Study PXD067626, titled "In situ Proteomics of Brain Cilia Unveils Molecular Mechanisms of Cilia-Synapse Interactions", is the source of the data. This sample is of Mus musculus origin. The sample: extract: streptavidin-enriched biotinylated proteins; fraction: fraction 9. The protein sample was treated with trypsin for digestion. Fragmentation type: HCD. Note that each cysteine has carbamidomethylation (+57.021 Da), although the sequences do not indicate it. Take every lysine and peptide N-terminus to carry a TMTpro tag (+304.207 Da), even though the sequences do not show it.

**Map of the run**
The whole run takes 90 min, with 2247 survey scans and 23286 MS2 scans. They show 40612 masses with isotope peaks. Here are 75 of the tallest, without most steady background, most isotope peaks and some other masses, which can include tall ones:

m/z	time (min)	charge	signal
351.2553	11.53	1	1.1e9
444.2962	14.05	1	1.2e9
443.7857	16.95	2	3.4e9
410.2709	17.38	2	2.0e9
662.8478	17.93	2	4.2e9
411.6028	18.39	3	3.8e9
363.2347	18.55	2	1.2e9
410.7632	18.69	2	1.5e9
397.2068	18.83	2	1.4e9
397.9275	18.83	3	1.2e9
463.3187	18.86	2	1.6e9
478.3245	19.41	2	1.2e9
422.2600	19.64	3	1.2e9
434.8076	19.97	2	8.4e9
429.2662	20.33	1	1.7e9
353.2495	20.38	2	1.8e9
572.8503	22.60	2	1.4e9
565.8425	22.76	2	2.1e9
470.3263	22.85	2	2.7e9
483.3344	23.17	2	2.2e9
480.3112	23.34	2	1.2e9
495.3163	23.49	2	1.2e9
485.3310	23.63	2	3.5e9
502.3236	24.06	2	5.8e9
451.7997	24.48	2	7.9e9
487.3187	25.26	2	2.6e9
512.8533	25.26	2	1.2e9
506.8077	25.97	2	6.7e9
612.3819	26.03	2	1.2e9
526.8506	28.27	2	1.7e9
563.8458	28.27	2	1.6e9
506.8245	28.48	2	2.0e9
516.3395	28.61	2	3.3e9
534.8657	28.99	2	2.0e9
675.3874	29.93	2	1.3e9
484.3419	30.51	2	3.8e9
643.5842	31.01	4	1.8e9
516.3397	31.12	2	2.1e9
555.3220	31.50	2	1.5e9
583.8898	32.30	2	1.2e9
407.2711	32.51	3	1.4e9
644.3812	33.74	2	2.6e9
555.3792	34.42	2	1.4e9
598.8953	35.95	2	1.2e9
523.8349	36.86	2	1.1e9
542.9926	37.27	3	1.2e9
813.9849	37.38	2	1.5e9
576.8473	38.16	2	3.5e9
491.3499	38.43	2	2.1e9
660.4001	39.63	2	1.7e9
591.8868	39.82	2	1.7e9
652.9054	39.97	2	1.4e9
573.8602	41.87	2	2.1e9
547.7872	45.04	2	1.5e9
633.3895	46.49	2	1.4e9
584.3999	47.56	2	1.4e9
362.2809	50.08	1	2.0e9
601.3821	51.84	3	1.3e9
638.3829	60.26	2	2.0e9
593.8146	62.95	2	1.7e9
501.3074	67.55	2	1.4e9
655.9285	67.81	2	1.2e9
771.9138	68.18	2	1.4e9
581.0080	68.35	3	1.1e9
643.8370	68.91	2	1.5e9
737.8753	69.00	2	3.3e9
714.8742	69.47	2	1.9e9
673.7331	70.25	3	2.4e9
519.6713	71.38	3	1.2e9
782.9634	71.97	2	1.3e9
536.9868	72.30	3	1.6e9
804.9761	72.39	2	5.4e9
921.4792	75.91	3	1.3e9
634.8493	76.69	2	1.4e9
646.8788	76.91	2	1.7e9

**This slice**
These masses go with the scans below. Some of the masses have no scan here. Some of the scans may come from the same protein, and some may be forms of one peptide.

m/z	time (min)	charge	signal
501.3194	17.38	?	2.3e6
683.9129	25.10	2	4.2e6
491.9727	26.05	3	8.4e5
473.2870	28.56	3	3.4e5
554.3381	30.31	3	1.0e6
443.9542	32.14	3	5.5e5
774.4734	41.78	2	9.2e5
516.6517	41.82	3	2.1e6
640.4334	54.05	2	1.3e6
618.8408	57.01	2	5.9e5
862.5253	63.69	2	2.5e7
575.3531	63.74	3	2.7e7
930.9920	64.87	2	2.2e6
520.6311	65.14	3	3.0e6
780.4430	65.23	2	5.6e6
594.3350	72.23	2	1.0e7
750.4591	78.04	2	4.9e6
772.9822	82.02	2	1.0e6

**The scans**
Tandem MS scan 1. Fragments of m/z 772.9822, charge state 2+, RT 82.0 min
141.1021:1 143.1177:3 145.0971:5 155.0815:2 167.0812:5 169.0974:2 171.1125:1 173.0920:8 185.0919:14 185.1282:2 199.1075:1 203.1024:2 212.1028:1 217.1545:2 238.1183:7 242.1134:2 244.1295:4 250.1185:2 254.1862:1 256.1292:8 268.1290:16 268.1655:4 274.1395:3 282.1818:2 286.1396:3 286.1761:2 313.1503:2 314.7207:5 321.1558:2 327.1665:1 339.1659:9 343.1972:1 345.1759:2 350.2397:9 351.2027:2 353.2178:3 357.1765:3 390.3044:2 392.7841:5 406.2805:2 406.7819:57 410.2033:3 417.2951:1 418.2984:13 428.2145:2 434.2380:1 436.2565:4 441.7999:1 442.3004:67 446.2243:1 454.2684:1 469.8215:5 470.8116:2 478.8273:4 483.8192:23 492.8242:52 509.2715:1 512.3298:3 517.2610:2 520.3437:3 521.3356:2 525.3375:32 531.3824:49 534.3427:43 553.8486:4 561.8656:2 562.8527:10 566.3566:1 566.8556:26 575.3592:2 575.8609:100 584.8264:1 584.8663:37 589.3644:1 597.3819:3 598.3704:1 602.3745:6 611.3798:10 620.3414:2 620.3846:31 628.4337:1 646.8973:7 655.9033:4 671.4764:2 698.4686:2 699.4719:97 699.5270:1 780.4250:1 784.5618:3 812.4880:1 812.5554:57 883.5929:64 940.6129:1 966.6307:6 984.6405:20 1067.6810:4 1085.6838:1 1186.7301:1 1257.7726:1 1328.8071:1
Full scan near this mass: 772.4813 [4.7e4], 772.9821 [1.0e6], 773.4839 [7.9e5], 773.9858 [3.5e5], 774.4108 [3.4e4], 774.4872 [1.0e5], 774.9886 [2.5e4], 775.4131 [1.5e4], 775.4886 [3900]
Peptide call: IIPAIATTTAAVV (almost certain, 99%)
Source protein: Ubiquitin-like modifier-activating enzyme 1 (Uba1, Q02053)
Marked peaks:
| m/z | ion |
|---|---|
| 217.15 | y2 +VV |
| 418.30 | b1 +I |
| 531.38 | b2 +I |
| 628.43 | b3 +P |
| 699.47 | b4 +A |
| 812.56 | b5 +I |
| 883.59 | b6 +A |
| 984.64 | b7 +T |
| 1085.68 | b8 +T |
| 1186.73 | b9 +T |
| 1257.77 | b10 +A |
| 1328.81 | b11 +A |
| 966.63 | b7-H2O |
| 1067.68 | b8-H2O |
| 390.30 | a1 |
| 671.48 | a4 |
| 784.56 | a5 |
| 244.13 | internal TAA |
| 256.13 | internal ATT-H2O |
| 268.17 | internal IAT-H2O |
| 274.14 | internal ATT |
| 282.18 | internal IPA |
| 286.18 | internal IAT |
| 343.20 | internal TAAV |
| 345.18 | internal TTAA |
| 353.22 | internal PAIA |
| 454.27 | internal PAIAT |

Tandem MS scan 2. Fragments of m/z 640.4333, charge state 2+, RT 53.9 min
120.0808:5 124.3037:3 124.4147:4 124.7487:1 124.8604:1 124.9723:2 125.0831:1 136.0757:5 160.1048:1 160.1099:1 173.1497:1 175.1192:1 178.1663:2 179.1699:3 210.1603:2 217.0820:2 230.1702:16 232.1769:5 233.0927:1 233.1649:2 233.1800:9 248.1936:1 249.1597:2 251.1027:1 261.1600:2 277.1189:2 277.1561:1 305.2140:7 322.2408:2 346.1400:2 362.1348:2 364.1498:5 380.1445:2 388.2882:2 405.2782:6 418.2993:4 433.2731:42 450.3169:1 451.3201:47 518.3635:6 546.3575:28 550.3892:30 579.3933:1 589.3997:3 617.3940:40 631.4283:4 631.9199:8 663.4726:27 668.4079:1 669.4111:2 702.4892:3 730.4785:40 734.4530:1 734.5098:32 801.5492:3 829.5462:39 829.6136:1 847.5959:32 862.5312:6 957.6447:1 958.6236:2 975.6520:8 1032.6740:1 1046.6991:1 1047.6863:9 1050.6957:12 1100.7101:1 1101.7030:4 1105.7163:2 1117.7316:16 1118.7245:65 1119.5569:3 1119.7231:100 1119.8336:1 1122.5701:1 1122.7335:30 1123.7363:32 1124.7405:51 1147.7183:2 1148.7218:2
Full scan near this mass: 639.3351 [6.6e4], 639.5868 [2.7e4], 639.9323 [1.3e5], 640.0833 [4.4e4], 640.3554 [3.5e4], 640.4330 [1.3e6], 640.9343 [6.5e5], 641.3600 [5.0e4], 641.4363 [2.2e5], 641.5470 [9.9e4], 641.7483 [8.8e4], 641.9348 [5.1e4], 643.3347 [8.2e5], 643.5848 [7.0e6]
Peptide call: AGLALVK (highly likely, 85%)
Source protein: F-box/WD repeat-containing protein 9 (Fbxw9, F8VPX2)
Marked peaks:
| m/z | ion |
|---|---|
| 451.32 | y1 +K |
| 550.39 | y2 +V |
| 663.47 | y3 +L |
| 734.51 | y4 +A |
| 847.60 | y5 +L |
| 433.27 | b2 +AG |
| 546.36 | b3 +L |
| 617.39 | b4 +A |
| 730.48 | b5 +L |
| 829.55 | b6 +V |
| 405.28 | a2 |
| 518.36 | a3 |
| 589.40 | a4 |
| 801.55 | a6 |
| 631.43 | precursor-H2O^2+ |
| 631.92 | precursor-NH3^2+ |
| 305.21 | whole tag |

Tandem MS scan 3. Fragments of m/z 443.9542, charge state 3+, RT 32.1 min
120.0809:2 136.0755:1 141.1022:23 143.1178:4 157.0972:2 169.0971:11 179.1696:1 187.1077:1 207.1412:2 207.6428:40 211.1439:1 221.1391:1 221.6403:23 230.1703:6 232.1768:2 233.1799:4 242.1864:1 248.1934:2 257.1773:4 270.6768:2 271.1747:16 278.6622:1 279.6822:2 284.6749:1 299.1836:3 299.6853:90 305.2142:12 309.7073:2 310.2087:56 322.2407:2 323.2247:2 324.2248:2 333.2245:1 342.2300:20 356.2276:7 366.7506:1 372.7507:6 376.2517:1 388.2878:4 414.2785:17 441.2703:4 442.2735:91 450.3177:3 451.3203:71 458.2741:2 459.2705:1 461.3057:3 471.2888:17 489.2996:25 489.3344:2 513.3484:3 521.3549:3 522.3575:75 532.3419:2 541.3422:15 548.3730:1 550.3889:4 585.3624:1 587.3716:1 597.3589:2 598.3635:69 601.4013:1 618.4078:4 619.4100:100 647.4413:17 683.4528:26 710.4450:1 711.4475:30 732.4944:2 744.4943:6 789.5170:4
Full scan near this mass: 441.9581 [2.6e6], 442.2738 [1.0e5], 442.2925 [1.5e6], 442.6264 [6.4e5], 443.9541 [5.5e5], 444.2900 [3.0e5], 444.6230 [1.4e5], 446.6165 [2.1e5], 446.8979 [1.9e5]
Peptide call: HVGLPAK (almost certain, 99%)
Source protein: Glutaminase kidney isoform, mitochondrial (Gls, D3Z7P3) (or a close relative)
Marked peaks:
| m/z | ion |
|---|---|
| 451.32 | y1 +K |
| 522.36 | y2 +A |
| 619.41 | y3 +P |
| 310.21 | y3^2+ |
| 732.49 | y4 +L |
| 366.75 | y4^2+ |
| 789.52 | y5 +G |
| 442.27 | b1 +H |
| 221.64 | b1^2+ |
| 541.34 | b2 +V |
| 271.17 | b2^2+ |
| 598.36 | b3 +G |
| 299.69 | b3^2+ |
| 711.45 | b4 +L |
| 356.23 | b4^2+ |
| 601.40 | y3-H2O |
| 414.28 | a1 |
| 513.35 | a2 |
| 683.45 | a4 |
| 141.10 | internal PA-CO |
| 157.10 | internal VG |
| 169.10 | internal PA |
| 211.14 | internal LP |
| 305.21 | whole tag |

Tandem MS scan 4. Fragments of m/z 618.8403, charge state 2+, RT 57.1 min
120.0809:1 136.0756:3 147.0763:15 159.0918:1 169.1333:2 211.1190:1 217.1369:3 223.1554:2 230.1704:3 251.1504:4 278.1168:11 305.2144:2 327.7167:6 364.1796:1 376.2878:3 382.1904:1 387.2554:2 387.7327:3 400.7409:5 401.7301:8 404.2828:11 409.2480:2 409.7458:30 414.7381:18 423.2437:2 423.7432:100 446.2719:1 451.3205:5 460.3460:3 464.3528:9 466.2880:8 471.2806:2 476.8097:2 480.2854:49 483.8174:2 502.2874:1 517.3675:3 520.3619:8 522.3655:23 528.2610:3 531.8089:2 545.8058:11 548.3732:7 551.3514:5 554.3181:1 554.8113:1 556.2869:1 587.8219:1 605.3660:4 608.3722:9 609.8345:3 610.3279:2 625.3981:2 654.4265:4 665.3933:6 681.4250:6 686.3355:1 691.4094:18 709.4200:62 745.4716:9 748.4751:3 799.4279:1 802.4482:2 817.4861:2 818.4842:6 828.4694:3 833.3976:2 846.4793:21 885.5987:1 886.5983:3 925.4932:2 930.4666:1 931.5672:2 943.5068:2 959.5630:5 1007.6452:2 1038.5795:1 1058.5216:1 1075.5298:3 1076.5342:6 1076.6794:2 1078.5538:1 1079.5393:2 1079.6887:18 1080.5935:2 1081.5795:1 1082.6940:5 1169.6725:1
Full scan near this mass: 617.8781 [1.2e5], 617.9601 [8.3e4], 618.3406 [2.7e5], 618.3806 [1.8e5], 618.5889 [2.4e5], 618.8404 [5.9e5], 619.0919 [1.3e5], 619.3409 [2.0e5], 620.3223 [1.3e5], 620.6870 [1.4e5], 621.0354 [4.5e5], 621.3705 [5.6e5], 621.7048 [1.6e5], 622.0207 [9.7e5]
Peptide call: VFGTHLMQ (almost certain, 99%)
Source protein: N-alpha-acetyltransferase 35, NatC auxiliary subunit (Naa35, Q6PHQ8)
Marked peaks:
| m/z | ion |
|---|---|
| 147.08 | y1 +Q |
| 278.12 | y2 +M |
| 528.26 | y4 +HL |
| 686.34 | y6 +GT |
| 833.40 | y7 +F |
| 404.28 | b1 +V |
| 551.35 | b2 +F |
| 608.37 | b3 +G |
| 709.42 | b4 +T |
| 846.48 | b5 +H |
| 423.74 | b5^2+ |
| 959.56 | b6 +L |
| 480.29 | b6^2+ |
| 545.81 | b7^2+ +M |
| 691.41 | b4-H2O |
| 828.47 | b5-H2O |
| 414.74 | b5-H2O^2+ |
| 471.28 | b6-H2O^2+ |
| 376.29 | a1 |
| 681.43 | a4 |
| 818.48 | a5 |
| 931.57 | a6 |
| 609.83 | precursor-H2O^2+ |
| 610.33 | precursor-NH3^2+ |
| 223.16 | internal HL-CO |
| 251.15 | internal HL |
| 382.19 | internal HLM |
| 120.08 | immonium F |
| 305.21 | whole tag |

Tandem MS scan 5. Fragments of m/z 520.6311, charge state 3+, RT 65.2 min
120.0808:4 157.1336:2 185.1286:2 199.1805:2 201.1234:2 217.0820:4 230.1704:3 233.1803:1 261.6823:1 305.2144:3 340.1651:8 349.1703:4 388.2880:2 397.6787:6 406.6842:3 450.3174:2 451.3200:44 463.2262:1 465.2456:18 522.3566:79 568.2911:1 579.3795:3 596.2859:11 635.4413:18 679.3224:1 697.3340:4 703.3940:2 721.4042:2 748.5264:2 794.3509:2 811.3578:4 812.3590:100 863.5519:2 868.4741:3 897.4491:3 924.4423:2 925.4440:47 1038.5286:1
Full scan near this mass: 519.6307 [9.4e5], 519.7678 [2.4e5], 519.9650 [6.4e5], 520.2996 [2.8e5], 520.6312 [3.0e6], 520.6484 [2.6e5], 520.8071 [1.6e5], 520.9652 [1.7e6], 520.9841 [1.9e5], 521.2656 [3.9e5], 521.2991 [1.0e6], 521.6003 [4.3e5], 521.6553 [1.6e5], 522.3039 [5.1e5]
Peptide call: CMTDLLAK (almost certain, 99%)
Source protein: Receptor expression-enhancing protein 5 (Reep5, Q60870)
Marked peaks:
| m/z | ion |
|---|---|
| 451.32 | y1 +K |
| 522.36 | y2 +A |
| 261.68 | y2^2+ |
| 635.44 | y3 +L |
| 748.53 | y4 +L |
| 863.55 | y5 +D |
| 465.25 | b1 +C |
| 596.29 | b2 +M |
| 697.33 | b3 +T |
| 812.36 | b4 +D |
| 925.44 | b5 +L |
| 1038.53 | b6 +L |
| 679.32 | b3-H2O |
| 794.35 | b4-H2O |
| 568.29 | a2 |
| 897.45 | a5 |
| 157.13 | internal LA-CO |
| 185.13 | internal LA |
| 217.08 | internal TD |
| 305.21 | whole tag |

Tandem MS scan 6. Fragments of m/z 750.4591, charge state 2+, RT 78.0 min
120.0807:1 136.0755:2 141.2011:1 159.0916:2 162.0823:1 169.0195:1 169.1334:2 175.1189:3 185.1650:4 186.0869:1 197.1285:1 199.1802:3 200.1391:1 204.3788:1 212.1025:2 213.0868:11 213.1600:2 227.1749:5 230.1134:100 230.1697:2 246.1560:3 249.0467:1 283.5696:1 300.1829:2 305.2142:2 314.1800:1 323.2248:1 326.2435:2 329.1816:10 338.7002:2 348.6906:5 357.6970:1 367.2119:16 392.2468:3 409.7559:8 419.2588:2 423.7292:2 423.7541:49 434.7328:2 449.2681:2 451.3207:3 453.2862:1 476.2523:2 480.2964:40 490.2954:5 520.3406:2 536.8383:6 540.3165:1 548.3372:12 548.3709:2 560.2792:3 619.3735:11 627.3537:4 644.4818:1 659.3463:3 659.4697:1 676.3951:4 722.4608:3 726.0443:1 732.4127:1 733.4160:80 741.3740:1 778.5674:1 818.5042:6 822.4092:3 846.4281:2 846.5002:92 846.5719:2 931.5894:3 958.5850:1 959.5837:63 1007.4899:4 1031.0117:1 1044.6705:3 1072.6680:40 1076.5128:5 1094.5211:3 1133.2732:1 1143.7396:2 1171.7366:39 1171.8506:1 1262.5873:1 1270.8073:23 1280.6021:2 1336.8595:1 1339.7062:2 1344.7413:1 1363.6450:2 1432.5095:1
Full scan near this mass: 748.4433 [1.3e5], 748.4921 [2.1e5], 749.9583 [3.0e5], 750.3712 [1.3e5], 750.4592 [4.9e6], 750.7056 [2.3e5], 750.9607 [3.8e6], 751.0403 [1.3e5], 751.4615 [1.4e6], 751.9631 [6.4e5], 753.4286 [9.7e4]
Peptide call: SGVAGGILLVVPN (almost certain, 99%)
Source protein: Glutaminase kidney isoform, mitochondrial (Gls, D3Z7P3)
Marked peaks:
| m/z | ion |
|---|---|
| 230.11 | y2 +PN |
| 329.18 | y3 +V |
| 392.25 | b1 +S |
| 449.27 | b2 +G |
| 548.34 | b3 +V |
| 619.37 | b4 +A |
| 676.40 | b5 +G |
| 733.42 | b6 +G |
| 846.50 | b7 +I |
| 959.58 | b8 +L |
| 1072.67 | b9 +L |
| 1171.74 | b10 +V |
| 1270.81 | b11 +V |
| 212.10 | y2-H2O |
| 213.09 | y2-NH3 |
| 520.34 | a3 |
| 818.50 | a7 |
| 931.59 | a8 |
| 1044.67 | a9 |
| 1143.74 | a10 |
| 169.13 | internal VP-CO |
| 185.17 | internal LV-CO |
| 186.09 | internal AGG |
| 197.13 | internal VP |
| 199.18 | internal IL-CO |
| 213.16 | internal LV |
| 227.17 | internal IL |
| 326.24 | internal LLV |
| 305.21 | whole tag |

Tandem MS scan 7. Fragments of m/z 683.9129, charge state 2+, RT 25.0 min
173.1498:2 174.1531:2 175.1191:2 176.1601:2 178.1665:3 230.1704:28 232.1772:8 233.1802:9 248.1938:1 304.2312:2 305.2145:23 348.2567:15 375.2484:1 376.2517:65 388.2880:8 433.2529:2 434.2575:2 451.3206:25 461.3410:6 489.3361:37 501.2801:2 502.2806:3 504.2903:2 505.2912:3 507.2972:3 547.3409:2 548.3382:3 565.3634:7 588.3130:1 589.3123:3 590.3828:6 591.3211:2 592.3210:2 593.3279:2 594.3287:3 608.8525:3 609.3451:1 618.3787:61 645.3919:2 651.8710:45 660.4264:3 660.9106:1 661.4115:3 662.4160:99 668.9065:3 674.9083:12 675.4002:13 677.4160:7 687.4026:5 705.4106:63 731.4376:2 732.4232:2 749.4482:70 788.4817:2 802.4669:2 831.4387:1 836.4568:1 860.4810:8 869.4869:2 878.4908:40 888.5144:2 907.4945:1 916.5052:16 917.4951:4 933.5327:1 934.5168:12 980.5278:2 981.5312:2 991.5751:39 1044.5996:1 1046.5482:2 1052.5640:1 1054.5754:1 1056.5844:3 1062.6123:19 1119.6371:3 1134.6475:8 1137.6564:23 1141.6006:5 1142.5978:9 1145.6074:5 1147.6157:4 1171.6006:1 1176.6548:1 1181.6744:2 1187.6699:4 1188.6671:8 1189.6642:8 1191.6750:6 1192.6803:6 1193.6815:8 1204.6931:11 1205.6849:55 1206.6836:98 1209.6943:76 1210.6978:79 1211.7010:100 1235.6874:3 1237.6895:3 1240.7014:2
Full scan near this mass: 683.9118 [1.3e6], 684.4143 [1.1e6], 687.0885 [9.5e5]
Peptide call: AIESPNK (almost certain, 99%)
Source protein: Receptor expression-enhancing protein 5 (Reep5, Q60870)
Marked peaks:
| m/z | ion |
|---|---|
| 451.32 | y1 +K |
| 565.36 | y2 +N |
| 662.42 | y3 +P |
| 749.45 | y4 +S |
| 878.49 | y5 +E |
| 991.58 | y6 +I |
| 376.25 | b1 +A |
| 489.34 | b2 +I |
| 618.38 | b3 +E |
| 705.41 | b4 +S |
| 802.47 | b5 +P |
| 916.51 | b6 +N |
| 548.34 | y2-NH3 |
| 645.39 | y3-NH3 |
| 731.44 | y4-H2O |
| 732.42 | y4-NH3 |
| 860.48 | y5-H2O |
| 687.40 | b4-H2O |
| 348.26 | a1 |
| 461.34 | a2 |
| 590.38 | a3 |
| 677.42 | a4 |
| 888.51 | a6 |
| 674.91 | precursor-H2O^2+ |
| 675.40 | precursor-NH3^2+ |
| 305.21 | whole tag |

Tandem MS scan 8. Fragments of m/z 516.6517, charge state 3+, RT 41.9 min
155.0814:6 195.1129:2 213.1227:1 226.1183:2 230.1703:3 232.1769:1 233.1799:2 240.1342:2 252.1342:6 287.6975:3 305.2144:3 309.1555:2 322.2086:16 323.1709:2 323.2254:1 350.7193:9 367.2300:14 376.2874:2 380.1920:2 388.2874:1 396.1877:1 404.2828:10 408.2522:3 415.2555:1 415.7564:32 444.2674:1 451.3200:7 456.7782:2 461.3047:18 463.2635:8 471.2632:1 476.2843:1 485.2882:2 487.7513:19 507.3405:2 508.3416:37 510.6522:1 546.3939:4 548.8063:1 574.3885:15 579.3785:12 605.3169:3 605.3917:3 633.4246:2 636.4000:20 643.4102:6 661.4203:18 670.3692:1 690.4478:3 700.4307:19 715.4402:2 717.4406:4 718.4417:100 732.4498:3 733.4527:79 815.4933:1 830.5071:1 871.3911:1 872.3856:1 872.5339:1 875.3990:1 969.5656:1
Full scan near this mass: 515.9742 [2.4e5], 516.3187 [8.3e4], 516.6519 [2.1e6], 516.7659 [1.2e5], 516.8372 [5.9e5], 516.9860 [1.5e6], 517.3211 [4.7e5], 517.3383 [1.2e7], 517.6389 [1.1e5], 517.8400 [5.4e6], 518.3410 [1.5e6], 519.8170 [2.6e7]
Peptide call: VGLSGPPGAGK (almost certain, 99%)
Source protein: Methylmalonic aciduria type A homolog, mitochondrial (Mmaa, Q8C7H1)
Marked peaks:
| m/z | ion |
|---|---|
| 451.32 | y1 +K |
| 508.34 | y2 +G |
| 579.38 | y3 +A |
| 636.40 | y4 +G |
| 733.45 | y5 +P |
| 367.23 | y5^2+ |
| 830.51 | y6 +P |
| 415.76 | y6^2+ |
| 444.27 | y7^2+ +G |
| 404.28 | b1 +V |
| 461.30 | b2 +G |
| 574.39 | b3 +L |
| 661.42 | b4 +S |
| 718.44 | b5 +G |
| 815.49 | b6 +P |
| 969.57 | b8 +PG |
| 643.41 | b4-H2O |
| 700.43 | b5-H2O |
| 376.29 | a1 |
| 546.39 | a3 |
| 633.42 | a4 |
| 690.45 | a5 |
| 510.65 | precursor-H2O^3+ |
| 155.08 | internal GP |
| 195.11 | internal PP |
| 226.12 | internal PGA |
| 252.13 | internal GPP |
| 309.16 | internal GPPG |
| 323.17 | internal PPGA |
| 380.19 | internal PPGAG |
| 305.21 | whole tag |

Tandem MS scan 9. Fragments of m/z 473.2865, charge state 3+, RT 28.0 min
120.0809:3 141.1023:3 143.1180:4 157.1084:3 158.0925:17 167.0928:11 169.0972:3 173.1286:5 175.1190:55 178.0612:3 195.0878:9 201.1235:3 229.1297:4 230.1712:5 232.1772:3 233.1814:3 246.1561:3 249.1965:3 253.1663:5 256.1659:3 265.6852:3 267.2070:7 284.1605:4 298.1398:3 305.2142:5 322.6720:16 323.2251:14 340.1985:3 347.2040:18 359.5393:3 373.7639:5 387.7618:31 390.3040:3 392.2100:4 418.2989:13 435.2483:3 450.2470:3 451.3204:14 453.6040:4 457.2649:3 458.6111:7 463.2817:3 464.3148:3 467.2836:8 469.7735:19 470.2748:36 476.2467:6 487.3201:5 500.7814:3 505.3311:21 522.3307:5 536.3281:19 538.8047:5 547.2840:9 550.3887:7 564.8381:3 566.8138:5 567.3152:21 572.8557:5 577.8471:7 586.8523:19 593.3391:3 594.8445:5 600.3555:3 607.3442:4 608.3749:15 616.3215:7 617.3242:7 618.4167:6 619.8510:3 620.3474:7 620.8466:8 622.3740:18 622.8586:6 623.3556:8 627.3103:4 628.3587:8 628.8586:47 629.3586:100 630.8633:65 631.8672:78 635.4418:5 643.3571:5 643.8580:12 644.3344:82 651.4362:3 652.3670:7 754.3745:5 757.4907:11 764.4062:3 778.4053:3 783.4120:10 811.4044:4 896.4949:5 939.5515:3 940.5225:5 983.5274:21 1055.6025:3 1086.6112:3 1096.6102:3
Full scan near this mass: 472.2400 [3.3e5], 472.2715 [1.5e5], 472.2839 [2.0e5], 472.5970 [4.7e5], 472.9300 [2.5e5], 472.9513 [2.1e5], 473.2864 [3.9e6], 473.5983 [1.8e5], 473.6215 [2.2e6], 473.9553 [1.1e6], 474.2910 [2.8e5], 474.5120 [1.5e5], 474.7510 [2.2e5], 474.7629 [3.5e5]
Peptide call: LSLRPAETAR (almost certain, 99%)
Source protein: Mitochondrial dynamics protein MID51 (Mief1, Q8BGV8)
Marked peaks:
| m/z | ion |
|---|---|
| 175.12 | y1 +R |
| 246.16 | y2 +A |
| 347.20 | y3 +T |
| 476.25 | y4 +E |
| 547.28 | y5 +A |
| 644.33 | y6 +P |
| 322.67 | y6^2+ |
| 457.26 | y8^2+ +LR |
| 500.78 | y9^2+ +S |
| 418.30 | b1 +L |
| 505.33 | b2 +S |
| 618.42 | b3 +L |
| 387.76 | b4^2+ +R |
| 536.33 | b7^2+ +PAE |
| 586.85 | b8^2+ +T |
| 622.37 | b9^2+ +A |
| 157.11 | y1-H2O |
| 158.09 | y1-NH3 |
| 229.13 | y2-NH3 |
| 627.31 | y6-NH3 |
| 783.41 | y7-NH3 |
| 392.21 | y7-NH3^2+ |
| 896.49 | y8-NH3 |
| 983.53 | y9-NH3 |
| 487.32 | b2-H2O |
| 757.49 | b4-NH3 |
| 577.85 | b8-H2O^2+ |
| 390.30 | a1 |
| 467.28 | precursor-H2O^3+ |
| 298.14 | internal PAE |
| 305.21 | whole tag |

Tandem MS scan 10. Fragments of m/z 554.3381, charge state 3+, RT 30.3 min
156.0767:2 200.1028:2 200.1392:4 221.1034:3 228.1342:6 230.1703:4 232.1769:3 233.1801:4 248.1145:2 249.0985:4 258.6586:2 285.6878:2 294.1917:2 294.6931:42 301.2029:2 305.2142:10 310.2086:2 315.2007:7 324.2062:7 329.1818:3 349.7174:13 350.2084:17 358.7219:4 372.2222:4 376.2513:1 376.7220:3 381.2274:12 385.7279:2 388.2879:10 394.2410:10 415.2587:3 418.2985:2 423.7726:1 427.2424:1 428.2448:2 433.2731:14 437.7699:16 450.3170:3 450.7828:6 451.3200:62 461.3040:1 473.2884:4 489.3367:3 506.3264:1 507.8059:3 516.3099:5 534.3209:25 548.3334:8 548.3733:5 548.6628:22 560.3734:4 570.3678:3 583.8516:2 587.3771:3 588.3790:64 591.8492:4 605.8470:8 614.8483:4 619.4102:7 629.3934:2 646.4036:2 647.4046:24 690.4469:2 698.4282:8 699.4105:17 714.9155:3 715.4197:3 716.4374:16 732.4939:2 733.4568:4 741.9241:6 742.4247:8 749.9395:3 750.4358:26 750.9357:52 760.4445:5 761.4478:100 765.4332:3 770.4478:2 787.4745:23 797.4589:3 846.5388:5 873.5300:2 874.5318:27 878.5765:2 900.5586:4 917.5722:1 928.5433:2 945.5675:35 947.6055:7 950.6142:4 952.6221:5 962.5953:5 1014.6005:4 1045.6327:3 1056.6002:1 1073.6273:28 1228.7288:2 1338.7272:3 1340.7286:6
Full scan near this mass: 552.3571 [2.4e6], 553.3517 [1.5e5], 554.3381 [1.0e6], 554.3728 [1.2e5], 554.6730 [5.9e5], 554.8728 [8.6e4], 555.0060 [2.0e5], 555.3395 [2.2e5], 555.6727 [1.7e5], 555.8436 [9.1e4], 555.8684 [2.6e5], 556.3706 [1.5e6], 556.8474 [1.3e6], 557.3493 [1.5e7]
Peptide call: QTLNIAQHK (almost certain, 99%)
Source protein: Isoform 2 of Mediator of RNA polymerase II transcription subunit 23 (Med23, Q80YQ2-2) (or a close relative)
Marked peaks:
| m/z | ion |
|---|---|
| 451.32 | y1 +K |
| 588.38 | y2 +H |
| 294.69 | y2^2+ |
| 716.44 | y3 +Q |
| 358.72 | y3^2+ |
| 787.47 | y4 +A |
| 394.24 | y4^2+ |
| 900.56 | y5 +I |
| 450.78 | y5^2+ |
| 1014.60 | y6 +N |
| 507.81 | y6^2+ |
| 1228.73 | y8 +TL |
| 433.27 | b1 +Q |
| 534.32 | b2 +T |
| 647.40 | b3 +L |
| 761.45 | b4 +N |
| 874.53 | b5 +I |
| 945.57 | b6 +A |
| 1073.63 | b7 +Q |
| 605.85 | b8^2+ +H |
| 570.37 | y2-H2O |
| 698.43 | y3-H2O |
| 699.41 | y3-NH3 |
| 350.21 | y3-NH3^2+ |
| 770.45 | y4-NH3 |
| 385.73 | y4-NH3^2+ |
| 516.31 | b2-H2O |
| 629.39 | b3-H2O |
| 928.54 | b6-NH3 |
| 1056.60 | b7-NH3 |
| 506.33 | a2 |
| 619.41 | a3 |
| 733.46 | a4 |
| 846.54 | a5 |
| 917.57 | a6 |
| 1045.63 | a7 |
| 548.33 | precursor-H2O^3+ |
| 548.66 | precursor-NH3^3+ |
| 200.10 | internal AQ |
| 200.14 | internal LN-CO |
| 228.13 | internal LN |
| 329.18 | internal TLN |
| 305.21 | whole tag |

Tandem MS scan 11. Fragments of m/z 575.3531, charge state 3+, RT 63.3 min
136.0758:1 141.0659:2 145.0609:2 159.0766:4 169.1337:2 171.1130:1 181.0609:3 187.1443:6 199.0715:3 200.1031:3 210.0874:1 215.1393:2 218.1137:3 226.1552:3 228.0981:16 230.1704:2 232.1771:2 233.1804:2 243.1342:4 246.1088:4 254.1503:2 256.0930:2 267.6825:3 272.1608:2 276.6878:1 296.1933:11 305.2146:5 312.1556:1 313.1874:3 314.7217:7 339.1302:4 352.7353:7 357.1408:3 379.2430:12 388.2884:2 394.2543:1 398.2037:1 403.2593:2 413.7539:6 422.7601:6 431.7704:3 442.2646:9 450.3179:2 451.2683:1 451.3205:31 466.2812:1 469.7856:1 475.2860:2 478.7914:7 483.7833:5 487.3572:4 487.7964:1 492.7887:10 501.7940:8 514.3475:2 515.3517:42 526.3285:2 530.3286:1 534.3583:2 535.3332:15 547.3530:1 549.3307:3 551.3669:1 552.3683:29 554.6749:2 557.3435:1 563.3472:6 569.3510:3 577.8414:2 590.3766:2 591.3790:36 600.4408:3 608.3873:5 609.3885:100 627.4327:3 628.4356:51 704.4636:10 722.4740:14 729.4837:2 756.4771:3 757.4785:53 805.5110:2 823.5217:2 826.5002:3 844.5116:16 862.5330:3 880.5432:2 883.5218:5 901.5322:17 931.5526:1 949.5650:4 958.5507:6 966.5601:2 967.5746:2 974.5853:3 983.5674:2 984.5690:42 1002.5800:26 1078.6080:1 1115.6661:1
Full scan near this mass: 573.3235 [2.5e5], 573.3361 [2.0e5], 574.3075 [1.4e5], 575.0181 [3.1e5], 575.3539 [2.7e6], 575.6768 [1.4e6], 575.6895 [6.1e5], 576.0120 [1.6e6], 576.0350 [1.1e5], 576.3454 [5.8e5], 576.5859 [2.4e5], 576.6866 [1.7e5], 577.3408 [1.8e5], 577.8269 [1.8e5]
Peptide call: PLLESGTLGTK (almost certain, 99%)
Source protein: Ubiquitin-like modifier-activating enzyme 1 (Uba1, Q02053) (or a close relative)
Marked peaks:
| m/z | ion |
|---|---|
| 451.32 | y1 +K |
| 552.37 | y2 +T |
| 276.69 | y2^2+ |
| 609.39 | y3 +G |
| 722.47 | y4 +L |
| 823.52 | y5 +T |
| 880.54 | y6 +G |
| 967.57 | y7 +S |
| 515.35 | b2 +PL |
| 628.44 | b3 +L |
| 757.48 | b4 +E |
| 844.51 | b5 +S |
| 901.53 | b6 +G |
| 1002.58 | b7 +T |
| 1115.67 | b8 +L |
| 534.36 | y2-H2O |
| 267.68 | y2-H2O^2+ |
| 591.38 | y3-H2O |
| 296.19 | y3-H2O^2+ |
| 704.46 | y4-H2O |
| 352.74 | y4-H2O^2+ |
| 805.51 | y5-H2O |
| 403.26 | y5-H2O^2+ |
| 862.53 | y6-H2O |
| 431.77 | y6-H2O^2+ |
| 949.57 | y7-H2O |
| 475.29 | y7-H2O^2+ |
| 1078.61 | y8-H2O |
| 826.50 | b5-H2O |
| 883.52 | b6-H2O |
| 984.57 | b7-H2O |
| 487.36 | a2 |
| 600.44 | a3 |
| 729.48 | a4 |
| 974.59 | a7 |
| 569.35 | precursor-H2O^3+ |
| 141.07 | internal GT-H2O |
| 145.06 | internal SG |
| 159.08 | internal GT |
| 171.11 | internal LG |
| 187.14 | internal TL-CO |
| 215.14 | internal TL |
| 228.10 | internal SGT-H2O |
| 243.13 | internal LE |
| 246.11 | internal SGT |
| 254.15 | internal GTL-H2O |
| 272.16 | internal GTL |
| 305.21 | whole tag |

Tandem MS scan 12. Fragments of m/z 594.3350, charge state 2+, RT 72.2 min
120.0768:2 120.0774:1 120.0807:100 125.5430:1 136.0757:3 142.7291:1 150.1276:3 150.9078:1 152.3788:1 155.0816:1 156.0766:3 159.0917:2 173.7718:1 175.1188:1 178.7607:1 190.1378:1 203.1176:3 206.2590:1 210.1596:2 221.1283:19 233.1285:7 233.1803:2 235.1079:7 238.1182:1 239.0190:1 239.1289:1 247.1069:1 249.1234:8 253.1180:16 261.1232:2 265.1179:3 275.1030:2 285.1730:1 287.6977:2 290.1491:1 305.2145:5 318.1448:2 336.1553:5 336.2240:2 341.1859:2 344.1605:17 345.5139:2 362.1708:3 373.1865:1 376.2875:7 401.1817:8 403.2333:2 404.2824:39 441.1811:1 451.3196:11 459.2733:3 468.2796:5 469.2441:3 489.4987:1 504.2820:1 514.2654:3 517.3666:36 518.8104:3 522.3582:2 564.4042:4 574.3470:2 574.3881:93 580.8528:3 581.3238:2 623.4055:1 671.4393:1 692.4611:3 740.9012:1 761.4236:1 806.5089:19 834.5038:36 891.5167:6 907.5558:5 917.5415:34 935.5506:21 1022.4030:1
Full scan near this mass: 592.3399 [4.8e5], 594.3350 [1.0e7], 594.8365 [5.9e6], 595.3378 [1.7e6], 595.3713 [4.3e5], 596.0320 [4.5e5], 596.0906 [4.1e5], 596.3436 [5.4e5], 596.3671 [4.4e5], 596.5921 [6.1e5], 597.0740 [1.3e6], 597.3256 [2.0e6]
Peptide call: VLGPYTFS (almost certain, 98%)
Source protein: Ubiquitin-like modifier-activating enzyme 1 (Uba1, Q02053) (or a close relative)
Marked peaks:
| m/z | ion |
|---|---|
| 253.12 | y2 +FS |
| 404.28 | b1 +V |
| 517.37 | b2 +L |
| 574.39 | b3 +G |
| 671.44 | b4 +P |
| 834.50 | b5 +Y |
| 935.55 | b6 +T |
| 235.11 | y2-H2O |
| 336.16 | y3-H2O |
| 917.54 | b6-H2O |
| 376.29 | a1 |
| 806.51 | a5 |
| 907.56 | a6 |
| 155.08 | internal GP |
| 221.13 | internal TF-CO |
| 233.13 | internal PY-CO |
| 247.11 | internal YT-H2O |
| 249.12 | internal TF |
| 261.12 | internal PY |
| 265.12 | internal YT |
| 318.14 | internal GPY |
| 344.16 | internal PYT-H2O |
| 362.17 | internal PYT |
| 120.08 | immonium F |
| 136.08 | immonium Y |
| 305.21 | whole tag |

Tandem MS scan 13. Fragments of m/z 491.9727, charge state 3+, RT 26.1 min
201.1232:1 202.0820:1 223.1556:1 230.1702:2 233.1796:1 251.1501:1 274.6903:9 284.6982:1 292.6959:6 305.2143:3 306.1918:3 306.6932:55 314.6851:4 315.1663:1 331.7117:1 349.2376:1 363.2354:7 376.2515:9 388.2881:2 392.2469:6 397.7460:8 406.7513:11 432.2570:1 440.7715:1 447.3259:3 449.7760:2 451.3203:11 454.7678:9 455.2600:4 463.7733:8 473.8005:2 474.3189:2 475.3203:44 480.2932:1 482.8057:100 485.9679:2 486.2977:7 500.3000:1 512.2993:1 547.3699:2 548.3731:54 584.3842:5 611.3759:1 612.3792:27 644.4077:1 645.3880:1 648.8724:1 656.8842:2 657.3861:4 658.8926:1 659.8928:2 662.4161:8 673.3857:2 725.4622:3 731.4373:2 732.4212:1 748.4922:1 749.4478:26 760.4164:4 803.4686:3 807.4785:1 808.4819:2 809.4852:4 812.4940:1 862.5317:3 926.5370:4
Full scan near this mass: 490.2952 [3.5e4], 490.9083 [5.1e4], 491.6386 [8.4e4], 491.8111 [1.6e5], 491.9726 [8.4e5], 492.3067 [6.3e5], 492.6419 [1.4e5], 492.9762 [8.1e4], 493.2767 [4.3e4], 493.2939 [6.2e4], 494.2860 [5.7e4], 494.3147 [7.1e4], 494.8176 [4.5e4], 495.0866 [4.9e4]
Peptide call: AVHISNPK (almost certain, 99%)
Source protein: Phenylalanine--tRNA ligase beta subunit (Farsb, Q9WUA2)
Marked peaks:
| m/z | ion |
|---|---|
| 451.32 | y1 +K |
| 548.37 | y2 +P |
| 274.69 | y2^2+ |
| 662.42 | y3 +N |
| 331.71 | y3^2+ |
| 749.45 | y4 +S |
| 862.53 | y5 +I |
| 500.30 | y6^2+ +H |
| 376.25 | b1 +A |
| 475.32 | b2 +V |
| 612.38 | b3 +H |
| 306.69 | b3^2+ |
| 725.46 | b4 +I |
| 363.24 | b4^2+ |
| 812.49 | b5 +S |
| 406.75 | b5^2+ |
| 926.54 | b6 +N |
| 463.77 | b6^2+ |
| 512.30 | b7^2+ +P |
| 644.41 | y3-H2O |
| 645.39 | y3-NH3 |
| 731.44 | y4-H2O |
| 732.42 | y4-NH3 |
| 397.75 | b5-H2O^2+ |
| 454.77 | b6-H2O^2+ |
| 455.26 | b6-NH3^2+ |
| 447.33 | a2 |
| 584.38 | a3 |
| 485.97 | precursor-H2O^3+ |
| 486.30 | precursor-NH3^3+ |
| 201.12 | internal IS |
| 202.08 | internal SN |
| 223.16 | internal HI-CO |
| 251.15 | internal HI |
| 315.17 | internal ISN |
| 305.21 | whole tag |

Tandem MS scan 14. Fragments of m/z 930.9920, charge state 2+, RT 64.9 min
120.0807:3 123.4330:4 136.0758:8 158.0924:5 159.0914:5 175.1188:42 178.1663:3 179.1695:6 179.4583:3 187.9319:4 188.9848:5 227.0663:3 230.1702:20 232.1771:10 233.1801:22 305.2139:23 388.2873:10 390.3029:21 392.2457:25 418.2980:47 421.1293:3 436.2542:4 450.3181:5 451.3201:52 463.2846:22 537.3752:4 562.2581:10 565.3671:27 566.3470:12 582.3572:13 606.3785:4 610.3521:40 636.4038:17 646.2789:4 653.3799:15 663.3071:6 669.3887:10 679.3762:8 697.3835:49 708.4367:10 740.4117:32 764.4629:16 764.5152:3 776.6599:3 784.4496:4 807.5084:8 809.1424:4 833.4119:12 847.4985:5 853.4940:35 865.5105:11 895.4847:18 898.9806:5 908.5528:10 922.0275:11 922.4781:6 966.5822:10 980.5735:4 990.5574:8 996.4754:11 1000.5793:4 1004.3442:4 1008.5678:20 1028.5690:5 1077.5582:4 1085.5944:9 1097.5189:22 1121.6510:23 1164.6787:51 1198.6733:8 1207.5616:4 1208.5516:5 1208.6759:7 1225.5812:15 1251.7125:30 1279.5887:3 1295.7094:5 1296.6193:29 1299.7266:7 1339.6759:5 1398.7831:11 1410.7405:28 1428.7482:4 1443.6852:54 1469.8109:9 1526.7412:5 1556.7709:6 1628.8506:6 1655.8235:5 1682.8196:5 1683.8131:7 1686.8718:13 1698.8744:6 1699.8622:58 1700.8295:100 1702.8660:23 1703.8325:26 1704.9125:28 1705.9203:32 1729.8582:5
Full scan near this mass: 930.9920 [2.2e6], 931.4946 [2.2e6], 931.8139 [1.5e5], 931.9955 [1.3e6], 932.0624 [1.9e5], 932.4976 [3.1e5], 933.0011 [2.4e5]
Peptide call: LFAQTYGLTGSQDR (almost certain, 99%)
Source protein: Ubiquitin-like modifier-activating enzyme 1 (Uba1, Q02053)
Marked peaks:
| m/z | ion |
|---|---|
| 175.12 | y1 +R |
| 562.26 | y5 |
| 663.31 | y6 +T |
| 833.41 | y8 +GL |
| 996.48 | y9 +Y |
| 1097.52 | y10 +T |
| 1225.58 | y11 +Q |
| 1296.62 | y12 +A |
| 1443.69 | y13 +F |
| 418.30 | b1 +L |
| 565.37 | b2 +F |
| 636.40 | b3 +A |
| 764.46 | b4 +Q |
| 865.51 | b5 +T |
| 1028.57 | b6 +Y |
| 1085.59 | b7 +G |
| 1198.67 | b8 +L |
| 1299.73 | b9 +T |
| 1686.87 | b13 |
| 158.09 | y1-NH3 |
| 646.28 | y6-NH3 |
| 1207.56 | y11-H2O |
| 1208.55 | y11-NH3 |
| 1279.59 | y12-NH3 |
| 847.50 | b5-H2O |
| 390.30 | a1 |
| 537.38 | a2 |
| 1000.58 | a6 |
| 922.48 | precursor-NH3^2+ |
| 120.08 | immonium F |
| 136.08 | immonium Y |
| 305.21 | whole tag |

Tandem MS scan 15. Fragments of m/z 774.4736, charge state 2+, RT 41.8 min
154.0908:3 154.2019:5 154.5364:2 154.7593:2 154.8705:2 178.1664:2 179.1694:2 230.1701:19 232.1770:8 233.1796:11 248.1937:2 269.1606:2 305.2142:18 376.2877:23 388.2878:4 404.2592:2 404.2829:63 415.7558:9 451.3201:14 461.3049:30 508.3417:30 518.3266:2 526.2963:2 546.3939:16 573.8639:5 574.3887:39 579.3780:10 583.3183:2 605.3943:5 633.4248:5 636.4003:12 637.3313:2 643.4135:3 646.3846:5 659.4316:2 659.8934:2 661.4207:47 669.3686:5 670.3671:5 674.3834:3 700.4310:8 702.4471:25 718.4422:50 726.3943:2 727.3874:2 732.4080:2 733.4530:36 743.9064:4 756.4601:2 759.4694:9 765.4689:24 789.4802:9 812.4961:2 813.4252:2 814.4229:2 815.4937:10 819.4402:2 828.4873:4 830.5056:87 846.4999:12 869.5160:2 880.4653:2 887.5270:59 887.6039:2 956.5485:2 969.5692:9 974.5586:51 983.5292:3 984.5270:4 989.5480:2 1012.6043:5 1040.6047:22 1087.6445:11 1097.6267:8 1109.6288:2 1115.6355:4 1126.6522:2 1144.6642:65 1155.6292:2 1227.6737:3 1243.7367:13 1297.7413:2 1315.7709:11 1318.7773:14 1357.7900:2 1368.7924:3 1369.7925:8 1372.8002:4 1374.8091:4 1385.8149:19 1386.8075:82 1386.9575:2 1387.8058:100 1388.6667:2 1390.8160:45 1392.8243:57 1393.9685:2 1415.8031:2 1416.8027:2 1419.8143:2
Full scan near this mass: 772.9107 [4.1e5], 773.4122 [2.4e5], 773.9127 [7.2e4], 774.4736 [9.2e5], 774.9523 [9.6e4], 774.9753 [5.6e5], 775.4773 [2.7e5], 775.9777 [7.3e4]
Same neutral mass as scan 8, in a different charge state and at about the same time. The peaks in common include that scan's b8, y1, y2, y3, y4, y5, y6 and y6^2+.
Peptide call: VGLSGPPGAGK (almost certain, 99%)
Source protein: Methylmalonic aciduria type A homolog, mitochondrial (Mmaa, Q8C7H1)
Marked peaks:
| m/z | ion |
|---|---|
| 451.32 | y1 +K |
| 508.34 | y2 +G |
| 579.38 | y3 +A |
| 636.40 | y4 +G |
| 733.45 | y5 +P |
| 830.51 | y6 +P |
| 415.76 | y6^2+ |
| 887.53 | y7 +G |
| 974.56 | y8 +S |
| 1087.64 | y9 +L |
| 1144.66 | y10 +G |
| 404.28 | b1 +V |
| 461.30 | b2 +G |
| 574.39 | b3 +L |
| 661.42 | b4 +S |
| 718.44 | b5 +G |
| 815.49 | b6 +P |
| 969.57 | b8 +PG |
| 1040.60 | b9 +A |
| 1097.63 | b10 +G |
| 956.55 | y8-H2O |
| 1126.65 | y10-H2O |
| 643.41 | b4-H2O |
| 700.43 | b5-H2O |
| 376.29 | a1 |
| 546.39 | a3 |
| 633.42 | a4 |
| 1012.60 | a9 |
| 765.47 | precursor-H2O^2+ |
| 305.21 | whole tag |

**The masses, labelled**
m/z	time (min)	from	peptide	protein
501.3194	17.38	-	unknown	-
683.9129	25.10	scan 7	AIESPNK	Reep5
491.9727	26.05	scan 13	AVHISNPK	Farsb
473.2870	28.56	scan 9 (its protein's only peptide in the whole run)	LSLRPAETAR	Mief1 (rests on one peptide)
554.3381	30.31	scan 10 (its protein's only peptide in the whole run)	QTLNIAQHK	Med23 (or a close relative) (rests on one peptide)
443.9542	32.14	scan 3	HVGLPAK	Gls (or a close relative)
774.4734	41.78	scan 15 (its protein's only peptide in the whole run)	VGLSGPPGAGK	Mmaa (rests on one peptide)
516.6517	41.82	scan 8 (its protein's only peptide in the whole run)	VGLSGPPGAGK	Mmaa (rests on one peptide)
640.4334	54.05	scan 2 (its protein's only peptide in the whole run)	AGLALVK	Fbxw9 (rests on one peptide)
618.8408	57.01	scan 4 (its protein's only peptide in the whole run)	VFGTHLMQ	Naa35 (rests on one peptide)
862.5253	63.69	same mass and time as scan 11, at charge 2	PLLESGTLGTK	Uba1 (or a close relative)
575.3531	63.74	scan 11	PLLESGTLGTK	Uba1 (or a close relative)
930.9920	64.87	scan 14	LFAQTYGLTGSQDR	Uba1
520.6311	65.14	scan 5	CMTDLLAK	Reep5
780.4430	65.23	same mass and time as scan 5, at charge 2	CMTDLLAK	Reep5
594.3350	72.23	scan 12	VLGPYTFS	Uba1 (or a close relative)
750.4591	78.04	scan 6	SGVAGGILLVVPN	Gls
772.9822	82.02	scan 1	IIPAIATTTAAVV	Uba1

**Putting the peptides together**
- Scans 1, 11, 12 and 14: 4 peptides of Ubiquitin-like modifier-activating enzyme 1 (Uba1, Q02053). These scans cover residues 269-276, 594-604, 771-784 and 890-902 of its 1058 residues. 2 of the peptides could also come from a close relative.
- Scans 3 and 6: 2 peptides of Glutaminase kidney isoform, mitochondrial (Gls, D3Z7P3). These scans cover residues 480-499 of its 674 residues. 1 of the peptides could also come from a close relative.
- Scans 5 and 7: 2 peptides of Receptor expression-enhancing protein 5 (Reep5, Q60870). These scans cover residues 14-21 and 70-76 of its 185 residues.